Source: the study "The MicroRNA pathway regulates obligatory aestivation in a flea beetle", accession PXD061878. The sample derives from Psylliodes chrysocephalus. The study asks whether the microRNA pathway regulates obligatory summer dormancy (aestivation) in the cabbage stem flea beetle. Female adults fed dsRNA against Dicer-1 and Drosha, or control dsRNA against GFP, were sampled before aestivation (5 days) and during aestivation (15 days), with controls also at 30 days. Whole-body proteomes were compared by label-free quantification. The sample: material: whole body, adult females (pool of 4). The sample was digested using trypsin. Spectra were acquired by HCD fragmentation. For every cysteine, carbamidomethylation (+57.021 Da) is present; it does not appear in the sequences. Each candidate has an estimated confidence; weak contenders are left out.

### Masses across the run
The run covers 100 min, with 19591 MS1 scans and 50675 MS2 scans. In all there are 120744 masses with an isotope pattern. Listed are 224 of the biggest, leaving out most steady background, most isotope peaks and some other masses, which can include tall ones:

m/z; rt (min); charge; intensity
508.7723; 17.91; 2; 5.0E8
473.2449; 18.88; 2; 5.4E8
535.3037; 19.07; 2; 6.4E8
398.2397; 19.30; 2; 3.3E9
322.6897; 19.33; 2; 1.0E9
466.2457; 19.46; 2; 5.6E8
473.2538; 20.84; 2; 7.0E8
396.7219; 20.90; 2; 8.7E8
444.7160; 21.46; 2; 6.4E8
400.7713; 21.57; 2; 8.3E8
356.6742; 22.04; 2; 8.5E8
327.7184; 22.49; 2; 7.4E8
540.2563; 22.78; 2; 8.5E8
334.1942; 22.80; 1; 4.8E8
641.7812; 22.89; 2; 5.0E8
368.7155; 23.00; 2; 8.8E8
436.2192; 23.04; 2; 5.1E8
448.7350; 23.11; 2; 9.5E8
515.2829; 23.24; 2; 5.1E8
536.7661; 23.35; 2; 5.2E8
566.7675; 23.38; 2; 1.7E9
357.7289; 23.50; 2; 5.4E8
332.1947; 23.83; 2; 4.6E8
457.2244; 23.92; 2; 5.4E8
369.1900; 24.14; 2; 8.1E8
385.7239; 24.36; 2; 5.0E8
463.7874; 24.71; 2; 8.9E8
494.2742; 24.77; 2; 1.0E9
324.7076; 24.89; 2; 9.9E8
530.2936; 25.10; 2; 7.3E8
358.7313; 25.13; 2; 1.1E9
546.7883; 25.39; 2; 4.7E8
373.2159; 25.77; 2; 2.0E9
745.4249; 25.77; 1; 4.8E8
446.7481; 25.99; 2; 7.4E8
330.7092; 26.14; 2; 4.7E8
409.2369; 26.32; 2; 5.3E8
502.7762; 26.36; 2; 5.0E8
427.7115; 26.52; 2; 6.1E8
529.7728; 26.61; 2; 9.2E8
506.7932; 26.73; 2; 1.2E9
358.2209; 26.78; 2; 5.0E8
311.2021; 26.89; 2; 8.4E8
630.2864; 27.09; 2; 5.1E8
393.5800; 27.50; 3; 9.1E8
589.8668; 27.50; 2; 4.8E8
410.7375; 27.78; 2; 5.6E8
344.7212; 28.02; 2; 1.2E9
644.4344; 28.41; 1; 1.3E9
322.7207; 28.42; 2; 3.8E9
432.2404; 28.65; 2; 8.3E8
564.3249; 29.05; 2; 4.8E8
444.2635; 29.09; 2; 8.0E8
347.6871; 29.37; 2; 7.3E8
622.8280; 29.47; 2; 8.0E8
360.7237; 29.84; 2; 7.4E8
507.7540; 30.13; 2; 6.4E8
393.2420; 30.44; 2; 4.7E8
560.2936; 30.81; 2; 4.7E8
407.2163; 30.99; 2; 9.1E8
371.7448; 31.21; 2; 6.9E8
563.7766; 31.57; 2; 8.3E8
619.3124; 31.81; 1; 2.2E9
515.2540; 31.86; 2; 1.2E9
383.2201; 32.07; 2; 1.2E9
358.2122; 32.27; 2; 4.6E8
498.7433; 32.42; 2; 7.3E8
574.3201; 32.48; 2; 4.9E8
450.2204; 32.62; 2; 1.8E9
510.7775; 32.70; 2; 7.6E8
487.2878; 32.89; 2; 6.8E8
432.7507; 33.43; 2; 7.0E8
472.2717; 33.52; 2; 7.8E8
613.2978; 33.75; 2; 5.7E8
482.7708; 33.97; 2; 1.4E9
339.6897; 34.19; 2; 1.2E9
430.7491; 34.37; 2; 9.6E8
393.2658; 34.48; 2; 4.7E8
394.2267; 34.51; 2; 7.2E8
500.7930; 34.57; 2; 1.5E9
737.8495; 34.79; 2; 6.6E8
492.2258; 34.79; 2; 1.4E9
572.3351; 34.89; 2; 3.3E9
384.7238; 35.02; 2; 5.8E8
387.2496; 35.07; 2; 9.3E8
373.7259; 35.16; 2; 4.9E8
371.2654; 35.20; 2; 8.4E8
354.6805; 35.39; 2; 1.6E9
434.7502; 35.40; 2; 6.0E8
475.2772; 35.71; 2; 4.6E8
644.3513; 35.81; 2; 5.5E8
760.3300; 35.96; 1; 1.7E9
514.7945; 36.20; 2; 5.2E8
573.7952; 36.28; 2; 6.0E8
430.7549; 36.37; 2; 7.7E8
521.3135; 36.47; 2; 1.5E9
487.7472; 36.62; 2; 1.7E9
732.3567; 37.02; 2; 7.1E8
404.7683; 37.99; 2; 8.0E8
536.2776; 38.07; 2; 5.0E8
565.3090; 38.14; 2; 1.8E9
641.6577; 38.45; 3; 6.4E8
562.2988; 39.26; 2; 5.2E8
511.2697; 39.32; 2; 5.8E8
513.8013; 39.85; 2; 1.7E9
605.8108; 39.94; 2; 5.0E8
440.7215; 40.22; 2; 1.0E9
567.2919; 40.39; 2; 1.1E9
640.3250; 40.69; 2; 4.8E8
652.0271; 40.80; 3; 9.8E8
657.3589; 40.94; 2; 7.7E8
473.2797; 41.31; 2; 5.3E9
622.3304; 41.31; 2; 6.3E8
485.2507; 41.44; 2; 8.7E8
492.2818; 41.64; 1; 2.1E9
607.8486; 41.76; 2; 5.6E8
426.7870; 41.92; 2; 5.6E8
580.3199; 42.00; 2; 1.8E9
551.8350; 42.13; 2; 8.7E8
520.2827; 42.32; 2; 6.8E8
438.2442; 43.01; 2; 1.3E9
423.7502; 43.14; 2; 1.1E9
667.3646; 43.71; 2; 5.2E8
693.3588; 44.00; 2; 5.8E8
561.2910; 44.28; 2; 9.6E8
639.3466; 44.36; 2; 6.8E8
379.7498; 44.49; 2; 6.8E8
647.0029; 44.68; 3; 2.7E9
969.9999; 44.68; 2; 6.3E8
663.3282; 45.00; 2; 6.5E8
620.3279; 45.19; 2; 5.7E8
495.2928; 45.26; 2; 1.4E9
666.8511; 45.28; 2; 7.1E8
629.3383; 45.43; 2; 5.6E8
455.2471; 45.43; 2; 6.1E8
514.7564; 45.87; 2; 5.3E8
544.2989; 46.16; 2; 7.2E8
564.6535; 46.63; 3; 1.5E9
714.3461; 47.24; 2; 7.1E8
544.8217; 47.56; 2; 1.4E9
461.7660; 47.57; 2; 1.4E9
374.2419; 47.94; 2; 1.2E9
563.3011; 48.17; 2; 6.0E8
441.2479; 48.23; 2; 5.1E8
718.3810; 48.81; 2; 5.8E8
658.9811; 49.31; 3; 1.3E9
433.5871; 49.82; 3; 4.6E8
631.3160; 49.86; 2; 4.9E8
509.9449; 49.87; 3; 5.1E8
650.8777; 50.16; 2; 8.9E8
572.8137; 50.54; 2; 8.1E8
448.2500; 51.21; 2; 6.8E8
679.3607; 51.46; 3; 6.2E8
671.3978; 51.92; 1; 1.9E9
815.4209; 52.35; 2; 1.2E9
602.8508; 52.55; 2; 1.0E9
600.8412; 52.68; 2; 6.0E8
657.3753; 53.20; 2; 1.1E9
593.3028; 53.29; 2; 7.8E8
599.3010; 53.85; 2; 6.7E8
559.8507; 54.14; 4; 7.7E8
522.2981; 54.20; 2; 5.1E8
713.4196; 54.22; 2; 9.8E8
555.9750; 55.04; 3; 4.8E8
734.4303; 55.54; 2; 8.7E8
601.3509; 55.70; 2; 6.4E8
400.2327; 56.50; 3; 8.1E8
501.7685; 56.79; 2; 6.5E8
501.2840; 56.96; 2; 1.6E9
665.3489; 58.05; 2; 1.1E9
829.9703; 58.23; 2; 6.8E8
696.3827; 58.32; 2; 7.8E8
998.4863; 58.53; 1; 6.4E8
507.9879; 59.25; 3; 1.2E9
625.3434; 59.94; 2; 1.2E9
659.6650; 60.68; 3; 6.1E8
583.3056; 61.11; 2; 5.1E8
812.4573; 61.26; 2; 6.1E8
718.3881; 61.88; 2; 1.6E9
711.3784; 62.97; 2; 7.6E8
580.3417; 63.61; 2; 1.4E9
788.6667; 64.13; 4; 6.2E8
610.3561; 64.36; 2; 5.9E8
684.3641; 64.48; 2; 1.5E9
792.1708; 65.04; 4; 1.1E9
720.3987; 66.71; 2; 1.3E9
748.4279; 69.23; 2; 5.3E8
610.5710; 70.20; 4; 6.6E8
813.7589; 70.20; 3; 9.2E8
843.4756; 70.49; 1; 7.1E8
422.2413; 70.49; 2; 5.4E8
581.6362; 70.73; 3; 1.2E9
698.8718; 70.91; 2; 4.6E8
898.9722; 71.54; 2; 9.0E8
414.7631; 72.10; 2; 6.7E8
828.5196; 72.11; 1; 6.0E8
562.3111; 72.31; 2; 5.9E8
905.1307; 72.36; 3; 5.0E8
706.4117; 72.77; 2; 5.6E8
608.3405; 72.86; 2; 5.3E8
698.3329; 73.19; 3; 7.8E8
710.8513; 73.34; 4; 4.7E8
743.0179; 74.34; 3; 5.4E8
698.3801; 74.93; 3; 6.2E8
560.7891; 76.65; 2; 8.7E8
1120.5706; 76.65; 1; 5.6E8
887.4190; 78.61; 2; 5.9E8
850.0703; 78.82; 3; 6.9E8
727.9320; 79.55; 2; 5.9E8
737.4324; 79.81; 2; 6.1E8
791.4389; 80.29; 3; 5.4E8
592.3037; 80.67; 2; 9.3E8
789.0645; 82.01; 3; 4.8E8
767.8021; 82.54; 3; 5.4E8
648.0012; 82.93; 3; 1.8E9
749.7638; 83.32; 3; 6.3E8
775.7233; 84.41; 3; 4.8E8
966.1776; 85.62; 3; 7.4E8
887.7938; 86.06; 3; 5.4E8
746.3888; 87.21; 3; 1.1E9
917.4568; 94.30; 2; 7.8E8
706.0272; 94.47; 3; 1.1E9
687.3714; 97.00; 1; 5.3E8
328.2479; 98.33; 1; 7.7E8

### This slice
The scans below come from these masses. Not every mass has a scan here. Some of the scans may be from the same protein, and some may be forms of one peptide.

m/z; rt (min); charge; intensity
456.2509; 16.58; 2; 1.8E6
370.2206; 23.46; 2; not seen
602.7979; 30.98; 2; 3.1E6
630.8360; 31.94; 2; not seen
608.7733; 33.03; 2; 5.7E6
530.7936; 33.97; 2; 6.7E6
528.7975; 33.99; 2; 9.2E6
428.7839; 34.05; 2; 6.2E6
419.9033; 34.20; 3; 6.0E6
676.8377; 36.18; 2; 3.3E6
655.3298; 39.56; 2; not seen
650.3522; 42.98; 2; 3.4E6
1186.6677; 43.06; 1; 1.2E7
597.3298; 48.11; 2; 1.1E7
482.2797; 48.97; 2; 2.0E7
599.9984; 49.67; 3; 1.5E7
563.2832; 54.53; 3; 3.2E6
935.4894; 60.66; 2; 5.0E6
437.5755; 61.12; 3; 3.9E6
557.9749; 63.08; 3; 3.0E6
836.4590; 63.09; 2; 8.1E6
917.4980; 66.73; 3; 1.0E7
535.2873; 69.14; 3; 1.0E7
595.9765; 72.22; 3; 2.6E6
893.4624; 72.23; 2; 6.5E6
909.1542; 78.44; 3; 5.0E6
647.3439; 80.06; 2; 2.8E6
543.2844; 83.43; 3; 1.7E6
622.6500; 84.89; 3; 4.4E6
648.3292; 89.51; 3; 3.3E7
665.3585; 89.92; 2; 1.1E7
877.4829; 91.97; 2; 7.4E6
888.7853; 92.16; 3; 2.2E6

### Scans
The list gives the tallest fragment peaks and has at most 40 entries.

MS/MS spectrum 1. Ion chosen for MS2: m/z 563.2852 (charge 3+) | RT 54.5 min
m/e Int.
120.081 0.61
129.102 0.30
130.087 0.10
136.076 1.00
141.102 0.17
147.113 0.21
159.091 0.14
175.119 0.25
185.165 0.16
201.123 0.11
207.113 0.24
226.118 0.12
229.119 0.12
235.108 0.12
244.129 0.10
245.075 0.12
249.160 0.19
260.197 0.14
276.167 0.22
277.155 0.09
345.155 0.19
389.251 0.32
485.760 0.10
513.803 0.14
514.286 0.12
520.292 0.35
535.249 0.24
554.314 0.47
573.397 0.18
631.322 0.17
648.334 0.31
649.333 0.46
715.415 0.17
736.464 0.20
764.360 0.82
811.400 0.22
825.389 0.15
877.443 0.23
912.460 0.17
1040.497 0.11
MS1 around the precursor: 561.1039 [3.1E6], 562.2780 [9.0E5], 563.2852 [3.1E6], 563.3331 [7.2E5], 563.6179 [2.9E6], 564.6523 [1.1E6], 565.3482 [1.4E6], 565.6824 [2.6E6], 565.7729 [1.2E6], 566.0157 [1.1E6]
Fragment matches: {"immonium Y": 136.08, "y1": 175.12, "int LD-28": 201.12, "b2-18": 226.12, "int LD": 229.12, "b2": 244.13, "int DE": 245.08, "int YI-28": 249.16, "y2": 276.17, "int YI": 277.16, "y3": 389.25, "y4": 520.29, "b4": 535.25, "y5-18": 631.32, "b5": 648.33, "y5": 649.33, "y6": 764.36, "b6": 811.40, "y7": 877.44}
Interpretation: DKQYIYLDEMLTR
Reliability: very strong
Protein: BAG domain-containing protein (PSYICH_LOCUS7888, A0A9P0GF97)

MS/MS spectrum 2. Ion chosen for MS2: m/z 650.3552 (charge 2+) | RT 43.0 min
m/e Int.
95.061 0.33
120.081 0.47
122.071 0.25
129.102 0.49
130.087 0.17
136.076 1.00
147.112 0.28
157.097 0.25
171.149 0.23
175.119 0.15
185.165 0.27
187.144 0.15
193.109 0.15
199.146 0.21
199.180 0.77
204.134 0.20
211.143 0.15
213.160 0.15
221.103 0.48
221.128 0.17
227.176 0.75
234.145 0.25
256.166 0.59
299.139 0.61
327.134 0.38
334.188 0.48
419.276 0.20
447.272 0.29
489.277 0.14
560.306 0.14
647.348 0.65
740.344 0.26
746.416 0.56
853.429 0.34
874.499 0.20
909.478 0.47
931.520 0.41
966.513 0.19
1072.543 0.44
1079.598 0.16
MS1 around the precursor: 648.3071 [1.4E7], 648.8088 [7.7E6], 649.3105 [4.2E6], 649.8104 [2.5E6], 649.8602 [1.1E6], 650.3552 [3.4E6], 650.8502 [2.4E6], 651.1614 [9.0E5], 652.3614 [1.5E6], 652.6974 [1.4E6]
Fragment matches: {"immonium Y": 136.08, "y1": 175.12, "a2": 199.18, "b2": 227.18, "y5": 489.28, "y7": 647.35, "y8": 746.42, "y9": 909.48, "y10": 1072.54}
Interpretation: LLYYVSAVGASR isolated at M+1
Reliability: strong
Protein: phospholipase A2 (PSYICH_LOCUS9535, A0A9P0CXK7)

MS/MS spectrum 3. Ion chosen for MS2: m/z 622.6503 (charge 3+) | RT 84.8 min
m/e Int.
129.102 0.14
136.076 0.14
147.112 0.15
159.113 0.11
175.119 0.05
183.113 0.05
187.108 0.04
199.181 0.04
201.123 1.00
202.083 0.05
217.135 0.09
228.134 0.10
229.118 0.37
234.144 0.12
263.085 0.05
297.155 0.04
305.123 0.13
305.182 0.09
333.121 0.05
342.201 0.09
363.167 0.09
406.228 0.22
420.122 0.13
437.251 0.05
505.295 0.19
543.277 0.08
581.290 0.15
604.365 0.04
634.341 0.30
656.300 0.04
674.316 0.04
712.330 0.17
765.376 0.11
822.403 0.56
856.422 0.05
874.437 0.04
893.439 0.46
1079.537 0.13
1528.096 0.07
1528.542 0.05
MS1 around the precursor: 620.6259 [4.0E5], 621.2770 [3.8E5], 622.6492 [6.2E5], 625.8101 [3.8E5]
Fragment matches: {"y1-18": 129.10, "y1": 147.11, "int SV-28": 159.11, "int SV": 187.11, "a2": 201.12, "int NS": 202.08, "int LN": 228.13, "b2": 229.12, "y2": 234.14, "y3": 305.18, "int NSM": 333.12, "b3": 342.20, "y4": 406.23, "y5": 505.30, "b5": 543.28, "y6": 634.34, "b6-18": 656.30, "b6": 674.32, "y7": 765.38, "y8": 822.40, "b8-18": 856.42, "b8": 874.44, "y9": 893.44, "y11": 1079.54}
Interpretation: DILNSMLSVAGMEVTASK
Reliability: very strong
Protein: phospholipase A2 (PSYICH_LOCUS9535, A0A9P0CXK7)

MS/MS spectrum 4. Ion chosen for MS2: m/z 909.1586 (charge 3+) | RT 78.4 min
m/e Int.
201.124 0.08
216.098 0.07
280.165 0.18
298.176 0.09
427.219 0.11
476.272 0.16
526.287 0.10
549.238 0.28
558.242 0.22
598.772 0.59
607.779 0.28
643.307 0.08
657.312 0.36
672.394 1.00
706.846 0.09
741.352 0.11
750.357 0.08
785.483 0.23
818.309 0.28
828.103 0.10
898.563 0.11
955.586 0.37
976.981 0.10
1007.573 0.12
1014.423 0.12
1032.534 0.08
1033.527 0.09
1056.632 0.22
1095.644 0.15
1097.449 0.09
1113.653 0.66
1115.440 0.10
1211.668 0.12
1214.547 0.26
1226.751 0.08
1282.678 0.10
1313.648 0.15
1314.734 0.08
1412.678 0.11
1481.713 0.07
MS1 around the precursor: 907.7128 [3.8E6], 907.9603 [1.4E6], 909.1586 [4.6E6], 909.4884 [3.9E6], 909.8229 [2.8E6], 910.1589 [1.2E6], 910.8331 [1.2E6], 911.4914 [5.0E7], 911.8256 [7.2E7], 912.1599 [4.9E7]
Fragment matches: {"int VT": 201.12, "int GTG": 216.10, "int PVT-18": 280.17, "int PVT": 298.18, "int PVTE": 427.22, "y4": 476.27, "int PVTEV": 526.29, "b10-18^2+": 549.24, "b10^2+": 558.24, "b11-18^2+": 598.77, "b11^2+": 607.78, "b12^2+": 657.31, "y6": 672.39, "b13^2+": 706.85, "b14-18^2+": 741.35, "b14^2+": 750.36, "y7": 785.48, "b7": 818.31, "y8": 898.56, "y9": 955.59, "b9": 1014.42, "y10": 1056.63, "y11-18": 1095.64, "y11": 1113.65, "b11": 1214.55, "b13": 1412.68, "b14-18": 1481.71}
Interpretation: GREDEACPVTVVVSLGTGLIPVTEVK
Reliability: strong
Protein: phospholipase A2 (PSYICH_LOCUS9535, A0A9P0CXK7)

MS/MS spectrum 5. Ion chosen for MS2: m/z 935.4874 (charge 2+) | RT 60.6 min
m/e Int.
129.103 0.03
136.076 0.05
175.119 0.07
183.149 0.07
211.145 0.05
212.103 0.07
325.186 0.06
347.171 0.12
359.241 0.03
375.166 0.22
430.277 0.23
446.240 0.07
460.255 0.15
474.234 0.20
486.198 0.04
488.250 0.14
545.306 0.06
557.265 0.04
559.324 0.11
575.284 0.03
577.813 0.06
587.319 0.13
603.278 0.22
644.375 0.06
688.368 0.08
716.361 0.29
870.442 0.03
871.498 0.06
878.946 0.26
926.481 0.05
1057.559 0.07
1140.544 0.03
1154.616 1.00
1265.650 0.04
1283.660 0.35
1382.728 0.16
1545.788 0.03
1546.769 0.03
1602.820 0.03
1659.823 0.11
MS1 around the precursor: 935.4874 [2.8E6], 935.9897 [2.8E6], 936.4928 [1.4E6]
Fragment matches: {"immonium Y": 136.08, "y1": 175.12, "a2": 183.15, "b2": 211.15, "int PGG": 212.10, "b4": 325.19, "y3": 359.24, "int PGGY": 375.17, "y4": 430.28, "a5": 460.26, "int PGGYV": 474.23, "b5": 488.25, "y5": 545.31, "a6": 559.32, "y11^2+": 577.81, "b6": 587.32, "int PGGYVE": 603.28, "y6": 644.38, "a7": 688.37, "b7": 716.36, "b9": 870.44, "y8": 871.50, "y17^2+": 878.95, "p-18^2+": 926.48, "y10": 1057.56, "y11": 1154.62, "y12-18": 1265.65, "y12": 1283.66, "y13": 1382.73, "y14": 1545.79, "y15": 1602.82, "y16": 1659.82}
Interpretation: LPGGYVEPGENIVDAAIR
Reliability: very strong
Protein: Nudix hydrolase domain-containing protein (PSYICH_LOCUS1522, A0A9P0G7D2)

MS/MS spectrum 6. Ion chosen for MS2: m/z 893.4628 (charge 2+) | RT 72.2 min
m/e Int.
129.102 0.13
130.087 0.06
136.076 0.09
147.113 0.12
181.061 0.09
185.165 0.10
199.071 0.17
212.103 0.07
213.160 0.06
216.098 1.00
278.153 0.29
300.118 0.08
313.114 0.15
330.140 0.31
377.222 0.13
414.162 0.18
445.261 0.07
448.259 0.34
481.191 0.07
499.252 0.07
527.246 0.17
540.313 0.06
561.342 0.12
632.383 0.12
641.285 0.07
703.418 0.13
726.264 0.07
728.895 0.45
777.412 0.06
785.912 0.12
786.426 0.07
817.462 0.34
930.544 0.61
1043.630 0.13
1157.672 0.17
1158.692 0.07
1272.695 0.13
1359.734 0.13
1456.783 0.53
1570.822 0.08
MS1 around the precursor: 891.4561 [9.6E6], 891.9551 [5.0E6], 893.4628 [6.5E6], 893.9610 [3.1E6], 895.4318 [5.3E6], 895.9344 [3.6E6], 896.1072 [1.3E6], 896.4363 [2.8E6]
Fragment matches: {"y1-18": 129.10, "y1-17": 130.09, "y1": 147.11, "b2-17": 199.07, "int NP": 212.10, "b2": 216.10, "y2": 278.15, "int PSD": 300.12, "b3-17": 313.11, "b3": 330.14, "y3": 377.22, "int NPSD": 414.16, "y4": 448.26, "int PSDNI": 527.25, "y5": 561.34, "y6": 632.38, "y7": 703.42, "b7-17": 726.26, "y14^2+": 728.90, "y15^2+": 785.91, "y8": 817.46, "y9": 930.54, "y10": 1043.63, "y11": 1157.67, "y12": 1272.70, "y13": 1359.73, "y14": 1456.78, "y15": 1570.82}
Interpretation: SQNPSDNIINAAIAVMK
Reliability: very strong
Protein: Apolipoprotein D (PSYICH_LOCUS7072, A0A9P0CUD7)

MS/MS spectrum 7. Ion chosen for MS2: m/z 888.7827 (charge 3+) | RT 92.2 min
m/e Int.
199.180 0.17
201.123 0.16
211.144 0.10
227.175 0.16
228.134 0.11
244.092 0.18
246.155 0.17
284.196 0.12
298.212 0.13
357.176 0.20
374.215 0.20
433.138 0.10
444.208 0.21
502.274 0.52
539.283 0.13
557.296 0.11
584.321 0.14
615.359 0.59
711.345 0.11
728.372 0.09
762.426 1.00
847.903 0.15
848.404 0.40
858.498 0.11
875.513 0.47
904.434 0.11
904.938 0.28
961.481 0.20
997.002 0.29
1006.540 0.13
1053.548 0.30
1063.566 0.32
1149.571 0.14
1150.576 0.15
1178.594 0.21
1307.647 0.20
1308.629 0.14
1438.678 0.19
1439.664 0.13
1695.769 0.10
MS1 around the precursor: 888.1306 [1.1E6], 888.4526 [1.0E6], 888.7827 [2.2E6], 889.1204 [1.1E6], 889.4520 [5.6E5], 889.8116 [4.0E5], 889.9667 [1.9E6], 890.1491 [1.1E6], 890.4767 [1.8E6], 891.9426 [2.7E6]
Fragment matches: {"int II-28": 199.18, "int VT": 201.12, "int II": 227.18, "int IN": 228.13, "y2": 246.16, "b3": 284.20, "y3": 374.22, "int MEDG": 433.14, "y4": 502.27, "b5": 584.32, "y5": 615.36, "b7-17": 711.35, "b7": 728.37, "y6": 762.43, "y7-17": 858.50, "y7": 875.51, "y8": 1006.54, "y9": 1063.57, "y10": 1178.59, "y11": 1307.65, "y12": 1438.68}
Interpretation: GIINWGSPVTSIMEDGMLFIQQAR isolated at M+1
Reliability: very strong
Protein: Vesicle-fusing ATPase (PSYICH_LOCUS3864, A0A9P0G5F4)

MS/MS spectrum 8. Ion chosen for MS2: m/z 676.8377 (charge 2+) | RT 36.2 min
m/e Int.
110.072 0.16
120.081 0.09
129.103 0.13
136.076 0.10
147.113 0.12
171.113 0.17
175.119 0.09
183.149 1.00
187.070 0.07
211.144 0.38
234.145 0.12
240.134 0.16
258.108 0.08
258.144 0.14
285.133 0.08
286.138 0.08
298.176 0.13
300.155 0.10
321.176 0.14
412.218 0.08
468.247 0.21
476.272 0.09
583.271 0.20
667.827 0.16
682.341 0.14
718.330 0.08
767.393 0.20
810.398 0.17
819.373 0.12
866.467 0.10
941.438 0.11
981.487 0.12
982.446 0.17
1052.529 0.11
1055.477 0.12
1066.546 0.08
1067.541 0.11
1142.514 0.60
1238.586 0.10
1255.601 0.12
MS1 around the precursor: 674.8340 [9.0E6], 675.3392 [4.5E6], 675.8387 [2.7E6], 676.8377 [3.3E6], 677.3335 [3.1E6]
Fragment matches: {"y1-18": 129.10, "immonium Y": 136.08, "y1": 147.11, "b2": 171.11, "int GEA": 258.11, "y2-18": 258.14, "int ADV": 286.14, "b3": 300.16, "y4": 476.27, "p-17^2+": 667.83, "y6": 767.39, "y7": 866.47, "y8": 981.49, "y9": 1052.53, "y11": 1238.59}
Interpretation: LGEADVYQSIEK isolated at M+1
Reliability: strong
Not ruled out: VSALYTWQDNR (very weak)
Different peptides fit this precursor.
Protein: NADP-dependent oxidoreductase domain-containing protein (PSYICH_LOCUS8373, A0A9P0GEQ4)

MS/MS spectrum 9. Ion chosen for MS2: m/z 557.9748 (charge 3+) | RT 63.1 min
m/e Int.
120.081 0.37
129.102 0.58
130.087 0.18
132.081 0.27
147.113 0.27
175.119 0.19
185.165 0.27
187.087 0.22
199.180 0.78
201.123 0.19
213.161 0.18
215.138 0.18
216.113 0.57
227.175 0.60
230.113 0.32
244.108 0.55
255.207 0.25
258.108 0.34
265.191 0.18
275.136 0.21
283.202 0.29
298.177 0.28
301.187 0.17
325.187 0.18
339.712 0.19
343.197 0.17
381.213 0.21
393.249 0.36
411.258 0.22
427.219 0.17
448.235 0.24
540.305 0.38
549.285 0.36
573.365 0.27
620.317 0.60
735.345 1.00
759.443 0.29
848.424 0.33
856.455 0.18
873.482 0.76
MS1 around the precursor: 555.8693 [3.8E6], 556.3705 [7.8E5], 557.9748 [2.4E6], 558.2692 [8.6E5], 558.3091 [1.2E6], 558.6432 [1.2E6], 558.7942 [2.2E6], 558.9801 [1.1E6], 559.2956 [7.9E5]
Fragment matches: {"y1": 175.12, "a2": 199.18, "b2": 227.18, "int PSL": 298.18, "int LTQ-18": 325.19, "int LTQ": 343.20, "y3": 448.24, "y4": 549.29, "y5": 620.32, "y6": 735.35, "y7": 848.42}
Interpretation: IIAPSLTQIDATLCR
Reliability: very strong
Protein: Dynein axonemal assembly factor 1 homolog (PSYICH_LOCUS9942, A0A9P0GGC6)

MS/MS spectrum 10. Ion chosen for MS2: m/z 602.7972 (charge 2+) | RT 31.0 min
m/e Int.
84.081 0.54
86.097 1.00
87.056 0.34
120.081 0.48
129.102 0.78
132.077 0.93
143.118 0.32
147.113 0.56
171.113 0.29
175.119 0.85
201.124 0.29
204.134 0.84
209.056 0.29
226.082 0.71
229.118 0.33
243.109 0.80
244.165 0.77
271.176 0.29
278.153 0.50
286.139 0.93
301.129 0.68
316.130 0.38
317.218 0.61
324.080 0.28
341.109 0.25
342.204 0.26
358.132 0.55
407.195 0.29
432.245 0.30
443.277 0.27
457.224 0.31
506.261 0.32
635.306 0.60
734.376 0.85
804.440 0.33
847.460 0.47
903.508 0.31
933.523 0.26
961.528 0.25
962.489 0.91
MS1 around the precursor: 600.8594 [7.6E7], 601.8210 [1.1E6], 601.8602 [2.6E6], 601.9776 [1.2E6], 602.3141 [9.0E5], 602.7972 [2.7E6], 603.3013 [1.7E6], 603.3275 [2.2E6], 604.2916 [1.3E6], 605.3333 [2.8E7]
Fragment matches: {"immonium K-17": 84.08, "immonium L/I": 86.10, "a1": 87.06, "y1-18": 129.10, "y1": 147.11, "int DI-28": 201.12, "b2-17": 226.08, "int DI": 229.12, "b2": 243.11, "y2": 278.15, "b3-17": 341.11, "int IVE": 342.20, "b3": 358.13, "y3": 407.20, "y4": 506.26, "y5": 635.31, "y6": 734.38, "y7": 847.46, "y8": 962.49}
Interpretation: NQDIVEVEMK
Reliability: very strong
Protein: Cytochrome P450 (PSYICH_LOCUS13321, A0A9P0DC31)

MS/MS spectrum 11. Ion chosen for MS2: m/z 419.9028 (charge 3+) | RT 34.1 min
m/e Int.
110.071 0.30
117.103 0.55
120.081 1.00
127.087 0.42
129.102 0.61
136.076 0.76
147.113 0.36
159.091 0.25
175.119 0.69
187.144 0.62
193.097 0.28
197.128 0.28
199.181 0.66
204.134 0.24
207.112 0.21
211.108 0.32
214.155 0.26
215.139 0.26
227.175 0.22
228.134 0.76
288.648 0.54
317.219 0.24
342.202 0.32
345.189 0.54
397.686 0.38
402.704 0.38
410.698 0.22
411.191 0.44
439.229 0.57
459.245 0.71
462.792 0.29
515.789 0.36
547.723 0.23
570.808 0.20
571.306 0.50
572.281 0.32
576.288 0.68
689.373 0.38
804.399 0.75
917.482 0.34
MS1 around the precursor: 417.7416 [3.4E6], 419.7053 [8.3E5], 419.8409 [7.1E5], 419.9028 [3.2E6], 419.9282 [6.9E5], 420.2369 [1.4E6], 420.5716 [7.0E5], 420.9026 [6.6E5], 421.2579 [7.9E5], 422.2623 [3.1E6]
Fragment matches: {"immonium H": 110.07, "immonium Y": 136.08, "y1": 175.12, "int IL-28": 199.18, "b2-17": 211.11, "int IL": 227.18, "b2": 228.13, "y4^2+": 288.65, "int ILD": 342.20, "y5^2+": 345.19, "y6^2+": 402.70, "y3": 439.23, "y7^2+": 459.25, "y8^2+": 515.79, "y9-18^2+": 570.81, "y9-17^2+": 571.31, "y4": 576.29, "y5": 689.37, "y6": 804.40, "y7": 917.48}
Interpretation: VQILDIHTYR
Reliability: very strong
Protein: Vesicle-fusing ATPase (PSYICH_LOCUS3864, A0A9P0G5F4)

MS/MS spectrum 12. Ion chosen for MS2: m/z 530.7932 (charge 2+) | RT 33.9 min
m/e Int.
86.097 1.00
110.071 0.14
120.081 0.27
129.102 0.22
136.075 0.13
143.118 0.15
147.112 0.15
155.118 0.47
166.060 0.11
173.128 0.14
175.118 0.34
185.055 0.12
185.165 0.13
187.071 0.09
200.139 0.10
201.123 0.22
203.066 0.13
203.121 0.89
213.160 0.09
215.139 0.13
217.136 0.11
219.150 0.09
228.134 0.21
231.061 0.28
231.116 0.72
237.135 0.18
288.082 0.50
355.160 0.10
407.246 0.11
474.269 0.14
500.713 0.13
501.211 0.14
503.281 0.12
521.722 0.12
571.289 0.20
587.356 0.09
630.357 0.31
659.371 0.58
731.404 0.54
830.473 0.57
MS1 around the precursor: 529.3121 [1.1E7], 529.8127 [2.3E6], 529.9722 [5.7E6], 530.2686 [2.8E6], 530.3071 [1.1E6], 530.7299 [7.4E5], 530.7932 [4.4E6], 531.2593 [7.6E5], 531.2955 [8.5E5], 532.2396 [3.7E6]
Fragment matches: {"immonium L/I": 86.10, "int VT-28": 173.13, "y1": 175.12, "int VL-28": 185.17, "int AD": 187.07, "int VT": 201.12, "a2": 203.12, "int VL": 213.16, "b2": 231.12, "y4": 474.27, "y6": 630.36, "y7": 731.40, "y8": 830.47}
Interpretation: VMVTGVLADR
Reliability: very strong
Protein: phospholipase A2 (PSYICH_LOCUS9535, A0A9P0CXK7)

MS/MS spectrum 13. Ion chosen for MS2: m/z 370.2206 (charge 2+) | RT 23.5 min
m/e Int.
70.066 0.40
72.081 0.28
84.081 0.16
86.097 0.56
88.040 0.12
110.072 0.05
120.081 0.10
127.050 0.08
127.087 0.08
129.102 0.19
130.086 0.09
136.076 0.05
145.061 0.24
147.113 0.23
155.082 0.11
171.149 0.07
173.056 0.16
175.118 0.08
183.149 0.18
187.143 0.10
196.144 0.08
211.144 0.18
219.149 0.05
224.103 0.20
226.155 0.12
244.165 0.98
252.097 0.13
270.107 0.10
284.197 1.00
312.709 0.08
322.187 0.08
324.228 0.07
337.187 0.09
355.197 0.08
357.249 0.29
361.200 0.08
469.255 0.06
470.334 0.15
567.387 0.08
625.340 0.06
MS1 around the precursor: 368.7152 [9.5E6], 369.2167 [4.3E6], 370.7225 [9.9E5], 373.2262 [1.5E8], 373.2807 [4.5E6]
Fragment matches: {"immonium P": 70.07, "immonium K-17": 84.08, "immonium L/I": 86.10, "a1": 88.04, "int GP-28": 127.09, "y1-18": 129.10, "y1-17": 130.09, "a2": 145.06, "y1": 147.11, "int GP": 155.08, "b2": 173.06, "int PI-28": 183.15, "int PI": 211.14, "y2-18": 226.16, "y2": 244.17, "b3-18": 252.10, "b3": 270.11, "y5^2+": 284.20, "y6^2+": 312.71, "int PII": 324.23, "y3": 357.25, "y4": 470.33, "y5": 567.39}
Interpretation: DGPIIPK
Reliability: very strong
Protein: BAG domain-containing protein (PSYICH_LOCUS7888, A0A9P0GF97)

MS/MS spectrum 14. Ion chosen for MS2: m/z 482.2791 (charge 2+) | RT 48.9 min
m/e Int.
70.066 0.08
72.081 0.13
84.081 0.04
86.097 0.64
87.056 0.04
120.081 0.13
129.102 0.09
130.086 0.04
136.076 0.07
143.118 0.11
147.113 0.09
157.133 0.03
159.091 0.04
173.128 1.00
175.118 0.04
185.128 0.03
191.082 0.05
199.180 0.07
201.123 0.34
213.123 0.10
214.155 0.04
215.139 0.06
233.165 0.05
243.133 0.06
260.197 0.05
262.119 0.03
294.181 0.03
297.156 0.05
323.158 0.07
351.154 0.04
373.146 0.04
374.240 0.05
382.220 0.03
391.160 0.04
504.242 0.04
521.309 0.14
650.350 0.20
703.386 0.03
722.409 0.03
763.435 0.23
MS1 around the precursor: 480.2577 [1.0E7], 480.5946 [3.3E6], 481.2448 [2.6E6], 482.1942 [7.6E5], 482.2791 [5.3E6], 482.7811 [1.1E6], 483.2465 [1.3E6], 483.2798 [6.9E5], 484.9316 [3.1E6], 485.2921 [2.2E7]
Fragment matches: {"immonium K-17": 84.08, "immonium L/I": 86.10, "immonium N": 87.06, "immonium F": 120.08, "y1-18": 129.10, "y1-17": 130.09, "y1": 147.11, "a2": 173.13, "b2": 201.12, "int IE-28": 215.14, "int IE": 243.13, "y2": 260.20, "int FN": 262.12, "y3": 374.24, "y6^2+": 382.22, "int EFN": 391.16, "int IEFN": 504.24, "y4": 521.31, "y5": 650.35, "y6": 763.44}
Interpretation: SLIEFNLK
Reliability: very strong
Protein: beta-mannosidase (PSYICH_LOCUS5456, A0A9P0GCD8)

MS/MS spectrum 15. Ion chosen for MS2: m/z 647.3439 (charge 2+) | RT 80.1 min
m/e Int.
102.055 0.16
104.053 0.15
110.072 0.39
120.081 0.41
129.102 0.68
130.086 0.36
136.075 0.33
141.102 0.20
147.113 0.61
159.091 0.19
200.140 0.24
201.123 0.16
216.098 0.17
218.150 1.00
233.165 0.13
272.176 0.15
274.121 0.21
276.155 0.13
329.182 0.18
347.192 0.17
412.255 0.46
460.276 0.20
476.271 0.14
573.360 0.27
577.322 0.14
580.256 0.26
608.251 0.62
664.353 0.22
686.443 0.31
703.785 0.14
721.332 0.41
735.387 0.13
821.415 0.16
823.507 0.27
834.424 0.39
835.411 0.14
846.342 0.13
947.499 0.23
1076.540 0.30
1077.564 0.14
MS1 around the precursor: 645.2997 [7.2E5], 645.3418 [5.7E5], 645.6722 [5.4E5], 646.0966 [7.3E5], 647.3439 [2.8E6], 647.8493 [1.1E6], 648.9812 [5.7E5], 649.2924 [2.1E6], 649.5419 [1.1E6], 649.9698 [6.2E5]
Fragment matches: {"immonium E": 102.06, "immonium M": 104.05, "immonium H": 110.07, "y1-18": 129.10, "y1-17": 130.09, "y1": 147.11, "y2-18": 200.14, "y2-17": 201.12, "y2": 218.15, "y3-18": 329.18, "y3": 347.19, "y7^2+": 412.26, "y4": 460.28, "y5": 573.36, "a5": 580.26, "b5": 608.25, "y6": 686.44, "b6": 721.33, "y7": 823.51, "b7": 834.42, "b8": 947.50, "b9": 1076.54}
Interpretation: (-17.03)-QDMLHLLLEAK
Reliability: strong
Protein: Cytochrome P450 (PSYICH_LOCUS13321, A0A9P0DC31)

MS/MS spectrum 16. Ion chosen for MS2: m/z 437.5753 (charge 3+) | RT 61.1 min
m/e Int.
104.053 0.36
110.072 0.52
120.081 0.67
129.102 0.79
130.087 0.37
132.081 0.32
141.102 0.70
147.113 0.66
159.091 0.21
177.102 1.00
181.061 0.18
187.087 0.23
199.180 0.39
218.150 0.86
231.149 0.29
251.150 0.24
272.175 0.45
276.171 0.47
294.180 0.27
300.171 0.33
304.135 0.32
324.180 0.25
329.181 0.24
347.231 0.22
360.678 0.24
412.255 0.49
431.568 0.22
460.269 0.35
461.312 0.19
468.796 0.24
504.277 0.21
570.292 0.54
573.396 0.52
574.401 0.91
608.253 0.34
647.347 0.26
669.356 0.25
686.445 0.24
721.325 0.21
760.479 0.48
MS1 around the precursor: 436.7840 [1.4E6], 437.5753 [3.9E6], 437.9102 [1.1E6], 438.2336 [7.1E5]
Against scan 15, this peptide measures about 17.03 Da heavier. The peaks in common include scan 15's y1, y2, y4, y6 and y7^2+.
Fragment matches: {"immonium M": 104.05, "immonium H": 110.07, "y1-18": 129.10, "y1-17": 130.09, "y1": 147.11, "y2": 218.15, "b5-18^2+": 304.14, "y3-18": 329.18, "b6-18^2+": 360.68, "y7^2+": 412.26, "p-18^3+": 431.57, "y4": 460.27, "y8^2+": 468.80, "b5-17": 608.25, "y6": 686.45, "b6-17": 721.33}
Interpretation: QDMLHLLLEAK
Reliability: very strong
Protein: Cytochrome P450 (PSYICH_LOCUS13321, A0A9P0DC31)

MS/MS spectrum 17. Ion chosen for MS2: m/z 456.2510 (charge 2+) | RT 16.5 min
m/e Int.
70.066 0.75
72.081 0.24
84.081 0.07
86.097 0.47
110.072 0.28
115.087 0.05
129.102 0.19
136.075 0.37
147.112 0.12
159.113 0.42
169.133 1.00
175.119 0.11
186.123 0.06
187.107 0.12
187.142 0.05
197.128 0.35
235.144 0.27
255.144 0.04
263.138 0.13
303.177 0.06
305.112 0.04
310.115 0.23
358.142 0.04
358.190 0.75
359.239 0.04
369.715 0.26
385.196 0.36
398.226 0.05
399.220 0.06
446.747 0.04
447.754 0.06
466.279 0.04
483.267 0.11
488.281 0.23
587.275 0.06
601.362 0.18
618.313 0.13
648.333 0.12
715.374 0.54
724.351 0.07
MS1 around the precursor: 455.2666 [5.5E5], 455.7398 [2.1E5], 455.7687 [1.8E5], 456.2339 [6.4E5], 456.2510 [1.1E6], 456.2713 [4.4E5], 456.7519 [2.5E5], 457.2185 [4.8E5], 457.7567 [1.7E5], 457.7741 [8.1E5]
Fragment matches: {"immonium P": 70.07, "immonium V": 72.08, "int SV-28": 159.11, "a2": 169.13, "y1": 175.12, "int SV": 187.11, "b2": 197.13, "y2": 303.18, "y6^2+": 358.19, "y5": 618.31, "y6": 715.37}
Interpretation: PVPSVEQR
Reliability: strong
Protein: Dynein axonemal assembly factor 1 homolog (PSYICH_LOCUS9942, A0A9P0GGC6)

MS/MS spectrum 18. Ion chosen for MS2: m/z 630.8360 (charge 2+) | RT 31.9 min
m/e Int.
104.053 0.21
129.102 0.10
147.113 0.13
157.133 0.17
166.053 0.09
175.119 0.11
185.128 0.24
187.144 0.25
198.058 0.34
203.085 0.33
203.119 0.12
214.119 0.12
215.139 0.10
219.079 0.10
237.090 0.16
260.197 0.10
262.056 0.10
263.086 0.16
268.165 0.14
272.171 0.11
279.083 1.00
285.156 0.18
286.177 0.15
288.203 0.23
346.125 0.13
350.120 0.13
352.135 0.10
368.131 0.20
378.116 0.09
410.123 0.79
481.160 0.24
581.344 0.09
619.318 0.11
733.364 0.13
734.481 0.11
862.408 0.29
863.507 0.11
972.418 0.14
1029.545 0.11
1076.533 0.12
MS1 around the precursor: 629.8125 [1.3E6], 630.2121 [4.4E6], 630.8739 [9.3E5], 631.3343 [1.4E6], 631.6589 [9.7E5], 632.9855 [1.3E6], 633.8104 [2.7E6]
Fragment matches: {"immonium M": 104.05, "y1-18": 129.10, "y1": 147.11, "a2": 157.13, "b2": 185.13, "y2": 260.20, "b3-18": 268.17, "b3": 286.18, "y5": 619.32, "y6": 733.36, "y7": 862.41, "y9": 1076.53}
Interpretation: LATIENMNNLK
Reliability: very strong
Protein: Dynein axonemal assembly factor 1 homolog (PSYICH_LOCUS9942, A0A9P0GGC6)

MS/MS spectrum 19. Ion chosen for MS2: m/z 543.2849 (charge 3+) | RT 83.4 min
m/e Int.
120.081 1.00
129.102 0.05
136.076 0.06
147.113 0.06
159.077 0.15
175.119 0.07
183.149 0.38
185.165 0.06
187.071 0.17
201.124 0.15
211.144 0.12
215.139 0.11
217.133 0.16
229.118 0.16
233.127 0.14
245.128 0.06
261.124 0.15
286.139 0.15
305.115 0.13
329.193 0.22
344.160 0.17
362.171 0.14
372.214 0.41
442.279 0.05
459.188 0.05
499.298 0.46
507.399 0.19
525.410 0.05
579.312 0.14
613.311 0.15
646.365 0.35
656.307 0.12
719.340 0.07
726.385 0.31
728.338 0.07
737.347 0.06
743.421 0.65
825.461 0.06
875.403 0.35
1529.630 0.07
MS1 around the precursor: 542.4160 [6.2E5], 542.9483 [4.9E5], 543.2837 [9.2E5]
Fragment matches: {"immonium F": 120.08, "immonium Y": 136.08, "y1": 175.12, "a2": 201.12, "int FP-28": 217.13, "b2": 229.12, "int PY-28": 233.13, "int FP": 245.13, "int PY": 261.12, "y3": 329.19, "int PYT-18": 344.16, "int PYT": 362.17, "y7^2+": 372.21, "y4": 442.28, "y5": 499.30, "y6": 646.37, "int PYTFF": 656.31, "b6-18": 719.34, "y7-17": 726.39, "b6": 737.35, "y7": 743.42}
Interpretation: IDPYTFFPFGLGPR isolated at M+1
Reliability: very strong
Protein: Cytochrome P450 (PSYICH_LOCUS13321, A0A9P0DC31)

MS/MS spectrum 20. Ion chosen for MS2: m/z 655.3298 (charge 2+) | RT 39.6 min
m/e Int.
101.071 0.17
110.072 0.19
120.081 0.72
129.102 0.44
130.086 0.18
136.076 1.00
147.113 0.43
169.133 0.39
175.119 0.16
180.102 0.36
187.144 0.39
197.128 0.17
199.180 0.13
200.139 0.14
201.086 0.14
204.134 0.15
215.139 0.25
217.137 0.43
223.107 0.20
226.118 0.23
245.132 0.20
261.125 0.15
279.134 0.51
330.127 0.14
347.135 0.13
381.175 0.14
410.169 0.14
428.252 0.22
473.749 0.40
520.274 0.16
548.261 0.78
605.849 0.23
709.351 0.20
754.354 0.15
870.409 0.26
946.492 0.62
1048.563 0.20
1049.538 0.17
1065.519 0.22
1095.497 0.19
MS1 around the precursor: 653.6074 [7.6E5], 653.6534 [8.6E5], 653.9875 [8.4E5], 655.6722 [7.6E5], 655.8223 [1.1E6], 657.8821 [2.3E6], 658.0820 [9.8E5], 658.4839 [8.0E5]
Fragment matches: {"immonium Q": 101.07, "immonium F": 120.08, "y1-18": 129.10, "y1-17": 130.09, "y1": 147.11, "y2": 204.13, "a2": 217.14, "b2": 245.13, "y6": 709.35, "y9": 1065.52}
Interpretation: LMEQVEQFTGK
Reliability: strong
Protein: BAG domain-containing protein (PSYICH_LOCUS7888, A0A9P0GF97)

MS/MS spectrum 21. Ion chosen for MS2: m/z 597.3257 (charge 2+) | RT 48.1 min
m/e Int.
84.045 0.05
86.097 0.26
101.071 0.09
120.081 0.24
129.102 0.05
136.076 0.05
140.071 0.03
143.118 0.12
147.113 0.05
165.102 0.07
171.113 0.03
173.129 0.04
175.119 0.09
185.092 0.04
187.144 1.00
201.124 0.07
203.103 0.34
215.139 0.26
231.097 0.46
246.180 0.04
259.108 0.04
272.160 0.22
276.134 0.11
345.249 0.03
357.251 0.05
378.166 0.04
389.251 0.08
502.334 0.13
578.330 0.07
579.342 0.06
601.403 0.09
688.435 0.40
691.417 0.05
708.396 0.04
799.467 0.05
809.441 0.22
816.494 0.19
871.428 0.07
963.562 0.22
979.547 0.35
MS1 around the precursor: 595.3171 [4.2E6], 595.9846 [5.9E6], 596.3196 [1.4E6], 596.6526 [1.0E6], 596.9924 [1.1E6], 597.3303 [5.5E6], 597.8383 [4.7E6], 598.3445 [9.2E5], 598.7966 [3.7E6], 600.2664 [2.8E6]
Fragment matches: {"immonium E-18": 84.05, "immonium L/I": 86.10, "immonium Q": 101.07, "immonium F": 120.08, "y1": 175.12, "a2": 203.10, "b2": 231.10, "int FQ": 276.13, "b3": 378.17, "y3": 389.25, "y4": 502.33, "y5": 601.40, "y6": 688.44, "y7-17": 799.47, "y7": 816.49, "y8": 963.56}
Interpretation: TEFQSVLTLR
Reliability: strong
Protein: Nudix hydrolase domain-containing protein (PSYICH_LOCUS1522, A0A9P0G7D2)
Further peaks fit a co-eluting peptide: TLGITESFVVK, charge 2, m/z 597.34; its peaks: y1 147.11, b2 215.14, y2 246.18, b3 272.16, y3 345.25, y6 708.40, y7 809.44, y9 979.55

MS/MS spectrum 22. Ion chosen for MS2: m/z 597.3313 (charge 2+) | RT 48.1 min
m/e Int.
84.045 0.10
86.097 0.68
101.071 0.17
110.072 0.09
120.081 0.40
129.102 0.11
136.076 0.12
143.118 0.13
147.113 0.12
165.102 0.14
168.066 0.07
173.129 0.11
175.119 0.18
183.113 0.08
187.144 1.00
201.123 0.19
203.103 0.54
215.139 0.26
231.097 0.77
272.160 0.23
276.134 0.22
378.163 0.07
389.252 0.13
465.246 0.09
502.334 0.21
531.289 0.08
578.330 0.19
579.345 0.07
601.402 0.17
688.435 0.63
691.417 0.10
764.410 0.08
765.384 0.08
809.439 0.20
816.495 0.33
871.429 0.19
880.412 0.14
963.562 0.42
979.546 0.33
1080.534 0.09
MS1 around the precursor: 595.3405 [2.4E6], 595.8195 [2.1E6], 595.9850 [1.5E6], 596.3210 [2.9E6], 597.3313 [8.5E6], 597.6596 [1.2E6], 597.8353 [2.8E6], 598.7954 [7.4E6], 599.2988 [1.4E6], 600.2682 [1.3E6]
The same precursor as scan 21 and at about the same time. Recurring here: scan 21's b3, y1, y3, y4, y5, y6, y7 and y8.
Fragment matches: {"immonium E-18": 84.05, "immonium L/I": 86.10, "immonium Q": 101.07, "immonium F": 120.08, "y1": 175.12, "int LT-28": 187.14, "a2": 203.10, "int LT": 215.14, "b2": 231.10, "int FQ": 276.13, "b3": 378.16, "y3": 389.25, "y4": 502.33, "y5": 601.40, "y6": 688.44, "y7": 816.50, "y8": 963.56}
Interpretation: TEFQSVLTLR
Reliability: very strong
Protein: Nudix hydrolase domain-containing protein (PSYICH_LOCUS1522, A0A9P0G7D2)

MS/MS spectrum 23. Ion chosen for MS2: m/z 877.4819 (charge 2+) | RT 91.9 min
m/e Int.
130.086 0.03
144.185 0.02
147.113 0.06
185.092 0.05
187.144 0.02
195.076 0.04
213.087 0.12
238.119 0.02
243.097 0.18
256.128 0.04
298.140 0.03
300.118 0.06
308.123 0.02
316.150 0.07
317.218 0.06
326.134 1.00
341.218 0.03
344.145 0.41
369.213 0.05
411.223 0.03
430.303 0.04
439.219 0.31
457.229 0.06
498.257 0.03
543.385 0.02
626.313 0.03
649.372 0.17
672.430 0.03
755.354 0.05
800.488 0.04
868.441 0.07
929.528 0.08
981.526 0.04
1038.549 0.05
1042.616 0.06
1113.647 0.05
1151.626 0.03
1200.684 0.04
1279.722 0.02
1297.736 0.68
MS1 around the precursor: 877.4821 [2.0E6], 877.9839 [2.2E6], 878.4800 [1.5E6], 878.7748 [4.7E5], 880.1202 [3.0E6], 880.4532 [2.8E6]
Fragment matches: {"y1-17": 130.09, "y1": 147.11, "int PS": 185.09, "int PSA-18": 238.12, "b2": 243.10, "int PSA": 256.13, "a3": 316.15, "y3": 317.22, "b3-18": 326.13, "b3": 344.15, "int LPSA": 369.21, "y4": 430.30, "b4-18": 439.22, "b4": 457.23, "int PSAIE": 498.26, "y5": 543.39, "int PSAIEQ": 626.31, "y12^2+": 649.37, "y6": 672.43, "y7": 800.49, "y8": 929.53, "y9": 1042.62, "y10": 1113.65, "y11": 1200.68, "y12-18": 1279.72, "y12": 1297.74}
Interpretation: (+42.01)-AETLPSAIEQELLGIK
Reliability: very strong
Protein: Ubiquitin carboxyl-terminal hydrolase MINDY (PSYICH_LOCUS14939, A0A9P0DB88)

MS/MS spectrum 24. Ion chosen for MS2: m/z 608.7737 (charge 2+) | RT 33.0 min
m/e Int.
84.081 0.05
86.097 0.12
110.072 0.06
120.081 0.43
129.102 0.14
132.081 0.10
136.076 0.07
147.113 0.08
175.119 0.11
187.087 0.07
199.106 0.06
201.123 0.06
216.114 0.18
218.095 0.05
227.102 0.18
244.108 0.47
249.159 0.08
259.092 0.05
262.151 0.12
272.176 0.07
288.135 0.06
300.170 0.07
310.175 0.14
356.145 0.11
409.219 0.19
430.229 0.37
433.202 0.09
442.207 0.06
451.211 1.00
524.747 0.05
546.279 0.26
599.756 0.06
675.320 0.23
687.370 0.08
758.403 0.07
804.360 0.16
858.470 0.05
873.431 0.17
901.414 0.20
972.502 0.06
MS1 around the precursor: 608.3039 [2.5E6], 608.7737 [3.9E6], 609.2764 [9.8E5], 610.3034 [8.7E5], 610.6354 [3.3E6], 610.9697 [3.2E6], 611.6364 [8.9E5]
Fragment matches: {"immonium H": 110.07, "immonium F": 120.08, "y1": 175.12, "int PE-28": 199.11, "int PE": 227.10, "int EE": 259.09, "y2": 262.15, "a3": 288.14, "int PEE": 356.15, "y3": 409.22, "y7-18^2+": 442.21, "y7^2+": 451.21, "y8^2+": 524.75, "y4": 546.28, "y5": 675.32, "y6": 804.36, "y7": 901.41}
Interpretation: (-17.03)-QGFPEEHFSR
Reliability: very strong
Protein: BAG domain-containing protein (PSYICH_LOCUS7888, A0A9P0GF97)
Further peaks fit a co-eluting peptide: GWVDAGTVPGEK, charge 2, m/z 608.30; its peaks: y1 147.11, b2 244.11, y4 430.23, y7 687.37, y8 758.40, y9 873.43, y10 972.50

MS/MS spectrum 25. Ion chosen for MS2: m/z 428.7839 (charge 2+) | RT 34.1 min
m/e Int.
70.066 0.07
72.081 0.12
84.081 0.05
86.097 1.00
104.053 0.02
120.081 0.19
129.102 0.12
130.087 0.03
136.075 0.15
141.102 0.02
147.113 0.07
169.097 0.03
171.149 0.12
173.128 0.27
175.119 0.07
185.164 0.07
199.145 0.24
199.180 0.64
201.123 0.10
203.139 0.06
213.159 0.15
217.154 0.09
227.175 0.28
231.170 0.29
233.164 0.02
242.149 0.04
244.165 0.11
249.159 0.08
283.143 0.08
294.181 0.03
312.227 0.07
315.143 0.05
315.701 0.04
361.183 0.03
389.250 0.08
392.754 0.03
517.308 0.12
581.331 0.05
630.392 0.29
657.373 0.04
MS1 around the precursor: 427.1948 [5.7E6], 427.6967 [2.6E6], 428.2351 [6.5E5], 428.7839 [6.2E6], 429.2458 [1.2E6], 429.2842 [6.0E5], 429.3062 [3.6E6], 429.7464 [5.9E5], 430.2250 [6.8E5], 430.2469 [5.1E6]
Fragment matches: {"immonium L/I": 86.10, "y1": 175.12, "a2": 199.18, "b2": 227.18, "int LQ": 242.15, "y5^2+": 315.70, "y3": 389.25, "y4": 517.31, "y5": 630.39}
Interpretation: LILQTLR
Reliability: weak
Not ruled out: LIIQTLR (weak)
The I/L forms fit the peaks equally well.
Protein: Protein FAM98A (PSYICH_LOCUS877, A0A9P0G584)

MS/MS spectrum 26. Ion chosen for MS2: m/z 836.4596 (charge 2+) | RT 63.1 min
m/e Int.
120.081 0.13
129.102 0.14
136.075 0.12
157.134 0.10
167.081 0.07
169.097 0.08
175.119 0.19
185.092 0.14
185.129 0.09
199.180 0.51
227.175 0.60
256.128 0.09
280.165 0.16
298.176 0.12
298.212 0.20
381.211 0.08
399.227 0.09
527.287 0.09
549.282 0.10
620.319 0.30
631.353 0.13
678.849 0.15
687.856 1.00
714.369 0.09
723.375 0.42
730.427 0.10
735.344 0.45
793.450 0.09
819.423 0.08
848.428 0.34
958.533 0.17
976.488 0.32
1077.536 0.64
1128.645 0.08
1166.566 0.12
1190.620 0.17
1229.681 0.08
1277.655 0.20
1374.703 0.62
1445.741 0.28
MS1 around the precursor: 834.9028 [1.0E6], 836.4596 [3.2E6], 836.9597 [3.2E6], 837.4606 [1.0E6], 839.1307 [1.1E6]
The same neutral mass as scan 9, at another charge and at about the same time. The peaks in common include scan 9's b2, y1, y4, y5, y6 and y7.
Fragment matches: {"int IA-28": 157.13, "int PS-18": 167.08, "int AP": 169.10, "y1": 175.12, "int PS": 185.09, "int IA": 185.13, "a2": 199.18, "b2": 227.18, "int APS": 256.13, "int PSL-18": 280.17, "int PSL": 298.18, "b3": 298.21, "y4": 549.28, "y5": 620.32, "y12-18^2+": 678.85, "y12^2+": 687.86, "y13-18^2+": 714.37, "y13^2+": 723.38, "y6": 735.34, "y7": 848.43, "y8": 976.49, "y9": 1077.54, "y10": 1190.62, "y11": 1277.66, "y12": 1374.70, "y13": 1445.74}
Interpretation: IIAPSLTQIDATLCR
Reliability: very strong
Protein: Dynein axonemal assembly factor 1 homolog (PSYICH_LOCUS9942, A0A9P0GGC6)
Further peaks fit a co-eluting peptide: LQVEHTVTEEITGIDLVQSQIR, charge 3, m/z 836.78; its peaks: y5 631.35, y8 958.53, b10 1166.57, y11 1229.68

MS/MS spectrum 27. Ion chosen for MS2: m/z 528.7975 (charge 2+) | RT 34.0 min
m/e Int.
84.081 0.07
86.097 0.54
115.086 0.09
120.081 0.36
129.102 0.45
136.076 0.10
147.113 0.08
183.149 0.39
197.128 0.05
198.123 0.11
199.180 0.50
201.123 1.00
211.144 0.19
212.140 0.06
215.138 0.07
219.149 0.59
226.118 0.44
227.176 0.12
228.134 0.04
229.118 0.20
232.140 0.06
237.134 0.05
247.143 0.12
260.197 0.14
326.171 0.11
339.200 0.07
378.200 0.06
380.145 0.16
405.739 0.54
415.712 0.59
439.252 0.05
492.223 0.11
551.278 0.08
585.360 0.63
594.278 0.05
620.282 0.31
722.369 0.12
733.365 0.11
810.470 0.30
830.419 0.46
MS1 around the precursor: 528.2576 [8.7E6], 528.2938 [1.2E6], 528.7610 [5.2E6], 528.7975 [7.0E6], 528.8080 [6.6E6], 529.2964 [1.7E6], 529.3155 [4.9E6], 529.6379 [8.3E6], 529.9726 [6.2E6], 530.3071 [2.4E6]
Fragment matches: {"immonium L/I": 86.10, "a2": 199.18, "b2": 227.18, "y2": 232.14, "int PIQ": 339.20, "y7^2+": 415.71, "y4": 492.22, "y5": 620.28, "y6": 733.37, "y7": 830.42}
Interpretation: IIPIQMEGR
Reliability: very strong
Protein: BAG domain-containing protein (PSYICH_LOCUS7888, A0A9P0GF97)

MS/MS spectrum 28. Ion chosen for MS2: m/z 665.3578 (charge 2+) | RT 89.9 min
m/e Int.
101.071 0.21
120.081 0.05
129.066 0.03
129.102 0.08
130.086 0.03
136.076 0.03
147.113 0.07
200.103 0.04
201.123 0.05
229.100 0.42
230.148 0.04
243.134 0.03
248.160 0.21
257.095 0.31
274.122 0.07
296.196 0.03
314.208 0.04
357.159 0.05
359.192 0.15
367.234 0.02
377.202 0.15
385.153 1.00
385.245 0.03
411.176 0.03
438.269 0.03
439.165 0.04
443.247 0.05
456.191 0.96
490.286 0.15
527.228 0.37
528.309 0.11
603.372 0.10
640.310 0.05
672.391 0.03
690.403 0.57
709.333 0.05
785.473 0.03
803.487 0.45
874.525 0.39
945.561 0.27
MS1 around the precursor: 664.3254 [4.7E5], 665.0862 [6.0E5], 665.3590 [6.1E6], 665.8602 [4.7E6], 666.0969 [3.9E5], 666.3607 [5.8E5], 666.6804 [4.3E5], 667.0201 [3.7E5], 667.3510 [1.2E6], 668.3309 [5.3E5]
Fragment matches: {"y1-18": 129.10, "y1-17": 130.09, "y1": 147.11, "int IS": 201.12, "y2-18": 230.15, "int LE": 243.13, "y2": 248.16, "b2": 274.12, "int ISL-18": 296.20, "int ISL": 314.21, "a3": 357.16, "y3-18": 359.19, "y3": 377.20, "b3": 385.15, "int AISL": 385.25, "b4-17": 439.17, "int SLLE": 443.25, "b4": 456.19, "y4": 490.29, "b5": 527.23, "y5": 603.37, "b6": 640.31, "y6-18": 672.39, "y6": 690.40, "b7-18": 709.33, "y7-18": 785.47, "y7": 803.49, "y8": 874.53, "y9": 945.56}
Interpretation: CIQ(-17.03)AAISLLETK
Reliability: moderate
Protein: BAG domain-containing protein (PSYICH_LOCUS7888, A0A9P0GF97), if the peptide is right

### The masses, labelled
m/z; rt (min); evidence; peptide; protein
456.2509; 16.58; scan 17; PVPSVEQR; Dynein axonemal assembly factor 1 homolog (A0A9P0GGC6)
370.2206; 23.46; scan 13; DGPIIPK; BAG domain-containing protein (A0A9P0GF97)
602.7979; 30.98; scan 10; NQDIVEVEMK; Cytochrome P450 (A0A9P0DC31)
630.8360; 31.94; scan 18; LATIENMNNLK; Dynein axonemal assembly factor 1 homolog (A0A9P0GGC6)
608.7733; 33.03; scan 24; (-17.03)-QGFPEEHFSR; BAG domain-containing protein (A0A9P0GF97)
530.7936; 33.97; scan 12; VMVTGVLADR; phospholipase A2 (A0A9P0CXK7)
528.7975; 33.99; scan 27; IIPIQMEGR; BAG domain-containing protein (A0A9P0GF97)
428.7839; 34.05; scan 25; LILQTLR (I or L uncertain); Protein FAM98A (A0A9P0G584)
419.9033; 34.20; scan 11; VQILDIHTYR; Vesicle-fusing ATPase (A0A9P0G5F4)
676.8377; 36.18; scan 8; LGEADVYQSIEK isolated at M+1; NADP-dependent oxidoreductase domain-containing protein (A0A9P0GEQ4)
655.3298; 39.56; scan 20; LMEQVEQFTGK; BAG domain-containing protein (A0A9P0GF97)
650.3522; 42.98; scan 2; LLYYVSAVGASR isolated at M+1; phospholipase A2 (A0A9P0CXK7)
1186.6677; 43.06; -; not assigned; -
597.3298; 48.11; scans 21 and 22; TEFQSVLTLR; Nudix hydrolase domain-containing protein (A0A9P0G7D2)
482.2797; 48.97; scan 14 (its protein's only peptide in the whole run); SLIEFNLK; beta-mannosidase (A0A9P0GCD8) (rests on one peptide)
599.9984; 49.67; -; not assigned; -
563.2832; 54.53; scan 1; DKQYIYLDEMLTR; BAG domain-containing protein (A0A9P0GF97)
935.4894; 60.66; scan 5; LPGGYVEPGENIVDAAIR; Nudix hydrolase domain-containing protein (A0A9P0G7D2)
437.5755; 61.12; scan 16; QDMLHLLLEAK; Cytochrome P450 (A0A9P0DC31)
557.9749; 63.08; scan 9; IIAPSLTQIDATLCR; Dynein axonemal assembly factor 1 homolog (A0A9P0GGC6)
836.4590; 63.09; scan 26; IIAPSLTQIDATLCR; Dynein axonemal assembly factor 1 homolog (A0A9P0GGC6)
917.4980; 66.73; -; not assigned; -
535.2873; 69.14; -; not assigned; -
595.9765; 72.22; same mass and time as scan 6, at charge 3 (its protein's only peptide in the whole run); SQNPSDNIINAAIAVMK; Apolipoprotein D (A0A9P0CUD7) (rests on one peptide)
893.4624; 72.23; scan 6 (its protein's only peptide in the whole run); SQNPSDNIINAAIAVMK; Apolipoprotein D (A0A9P0CUD7) (rests on one peptide)
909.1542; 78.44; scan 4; GREDEACPVTVVVSLGTGLIPVTEVK; phospholipase A2 (A0A9P0CXK7)
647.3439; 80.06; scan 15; (-17.03)-QDMLHLLLEAK; Cytochrome P450 (A0A9P0DC31)
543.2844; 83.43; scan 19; IDPYTFFPFGLGPR isolated at M+1; Cytochrome P450 (A0A9P0DC31)
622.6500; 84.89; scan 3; DILNSMLSVAGMEVTASK; phospholipase A2 (A0A9P0CXK7)
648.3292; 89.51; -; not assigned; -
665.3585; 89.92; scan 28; CIQ(-17.03)AAISLLETK (uncertain); BAG domain-containing protein (A0A9P0GF97), if the peptide is right
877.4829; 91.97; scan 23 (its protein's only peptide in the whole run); (+42.01)-AETLPSAIEQELLGIK; Ubiquitin carboxyl-terminal hydrolase MINDY (A0A9P0DB88) (rests on one peptide)
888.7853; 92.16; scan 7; GIINWGSPVTSIMEDGMLFIQQAR isolated at M+1; Vesicle-fusing ATPase (A0A9P0G5F4)

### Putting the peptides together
- Scans 1, 13, 20, 24 and 27: 5 peptides of BAG domain-containing protein (PSYICH_LOCUS7888, A0A9P0GF97). These scans cover residues 242-257, 289-298, 360-370 and 373-385 of its 522 residues. Scan 28 may belong here too.
- Scans 2, 3, 4 and 12: 4 peptides of phospholipase A2 (PSYICH_LOCUS9535, A0A9P0CXK7). These scans cover residues 439-450, 483-500, 614-623 and 709-734 of its 836 residues.
- Scans 5, 21 and 22: 2 peptides of Nudix hydrolase domain-containing protein (PSYICH_LOCUS1522, A0A9P0G7D2). These scans cover residues 136-153 and 163-172 of its 277 residues.
- Scans 7 and 11: 2 peptides of Vesicle-fusing ATPase (PSYICH_LOCUS3864, A0A9P0G5F4). These scans cover residues 398-407 and 500-523 of its 739 residues.
- Scans 9, 17, 18 and 26: 3 peptides of Dynein axonemal assembly factor 1 homolog (PSYICH_LOCUS9942, A0A9P0GGC6). These scans cover residues 2-9, 211-221 and 314-328 of its 328 residues.
- Scans 10, 15, 16 and 19: 3 peptides of Cytochrome P450 (PSYICH_LOCUS13321, A0A9P0DC31). These scans cover residues 165-174, 268-278 and 434-447 of its 506 residues.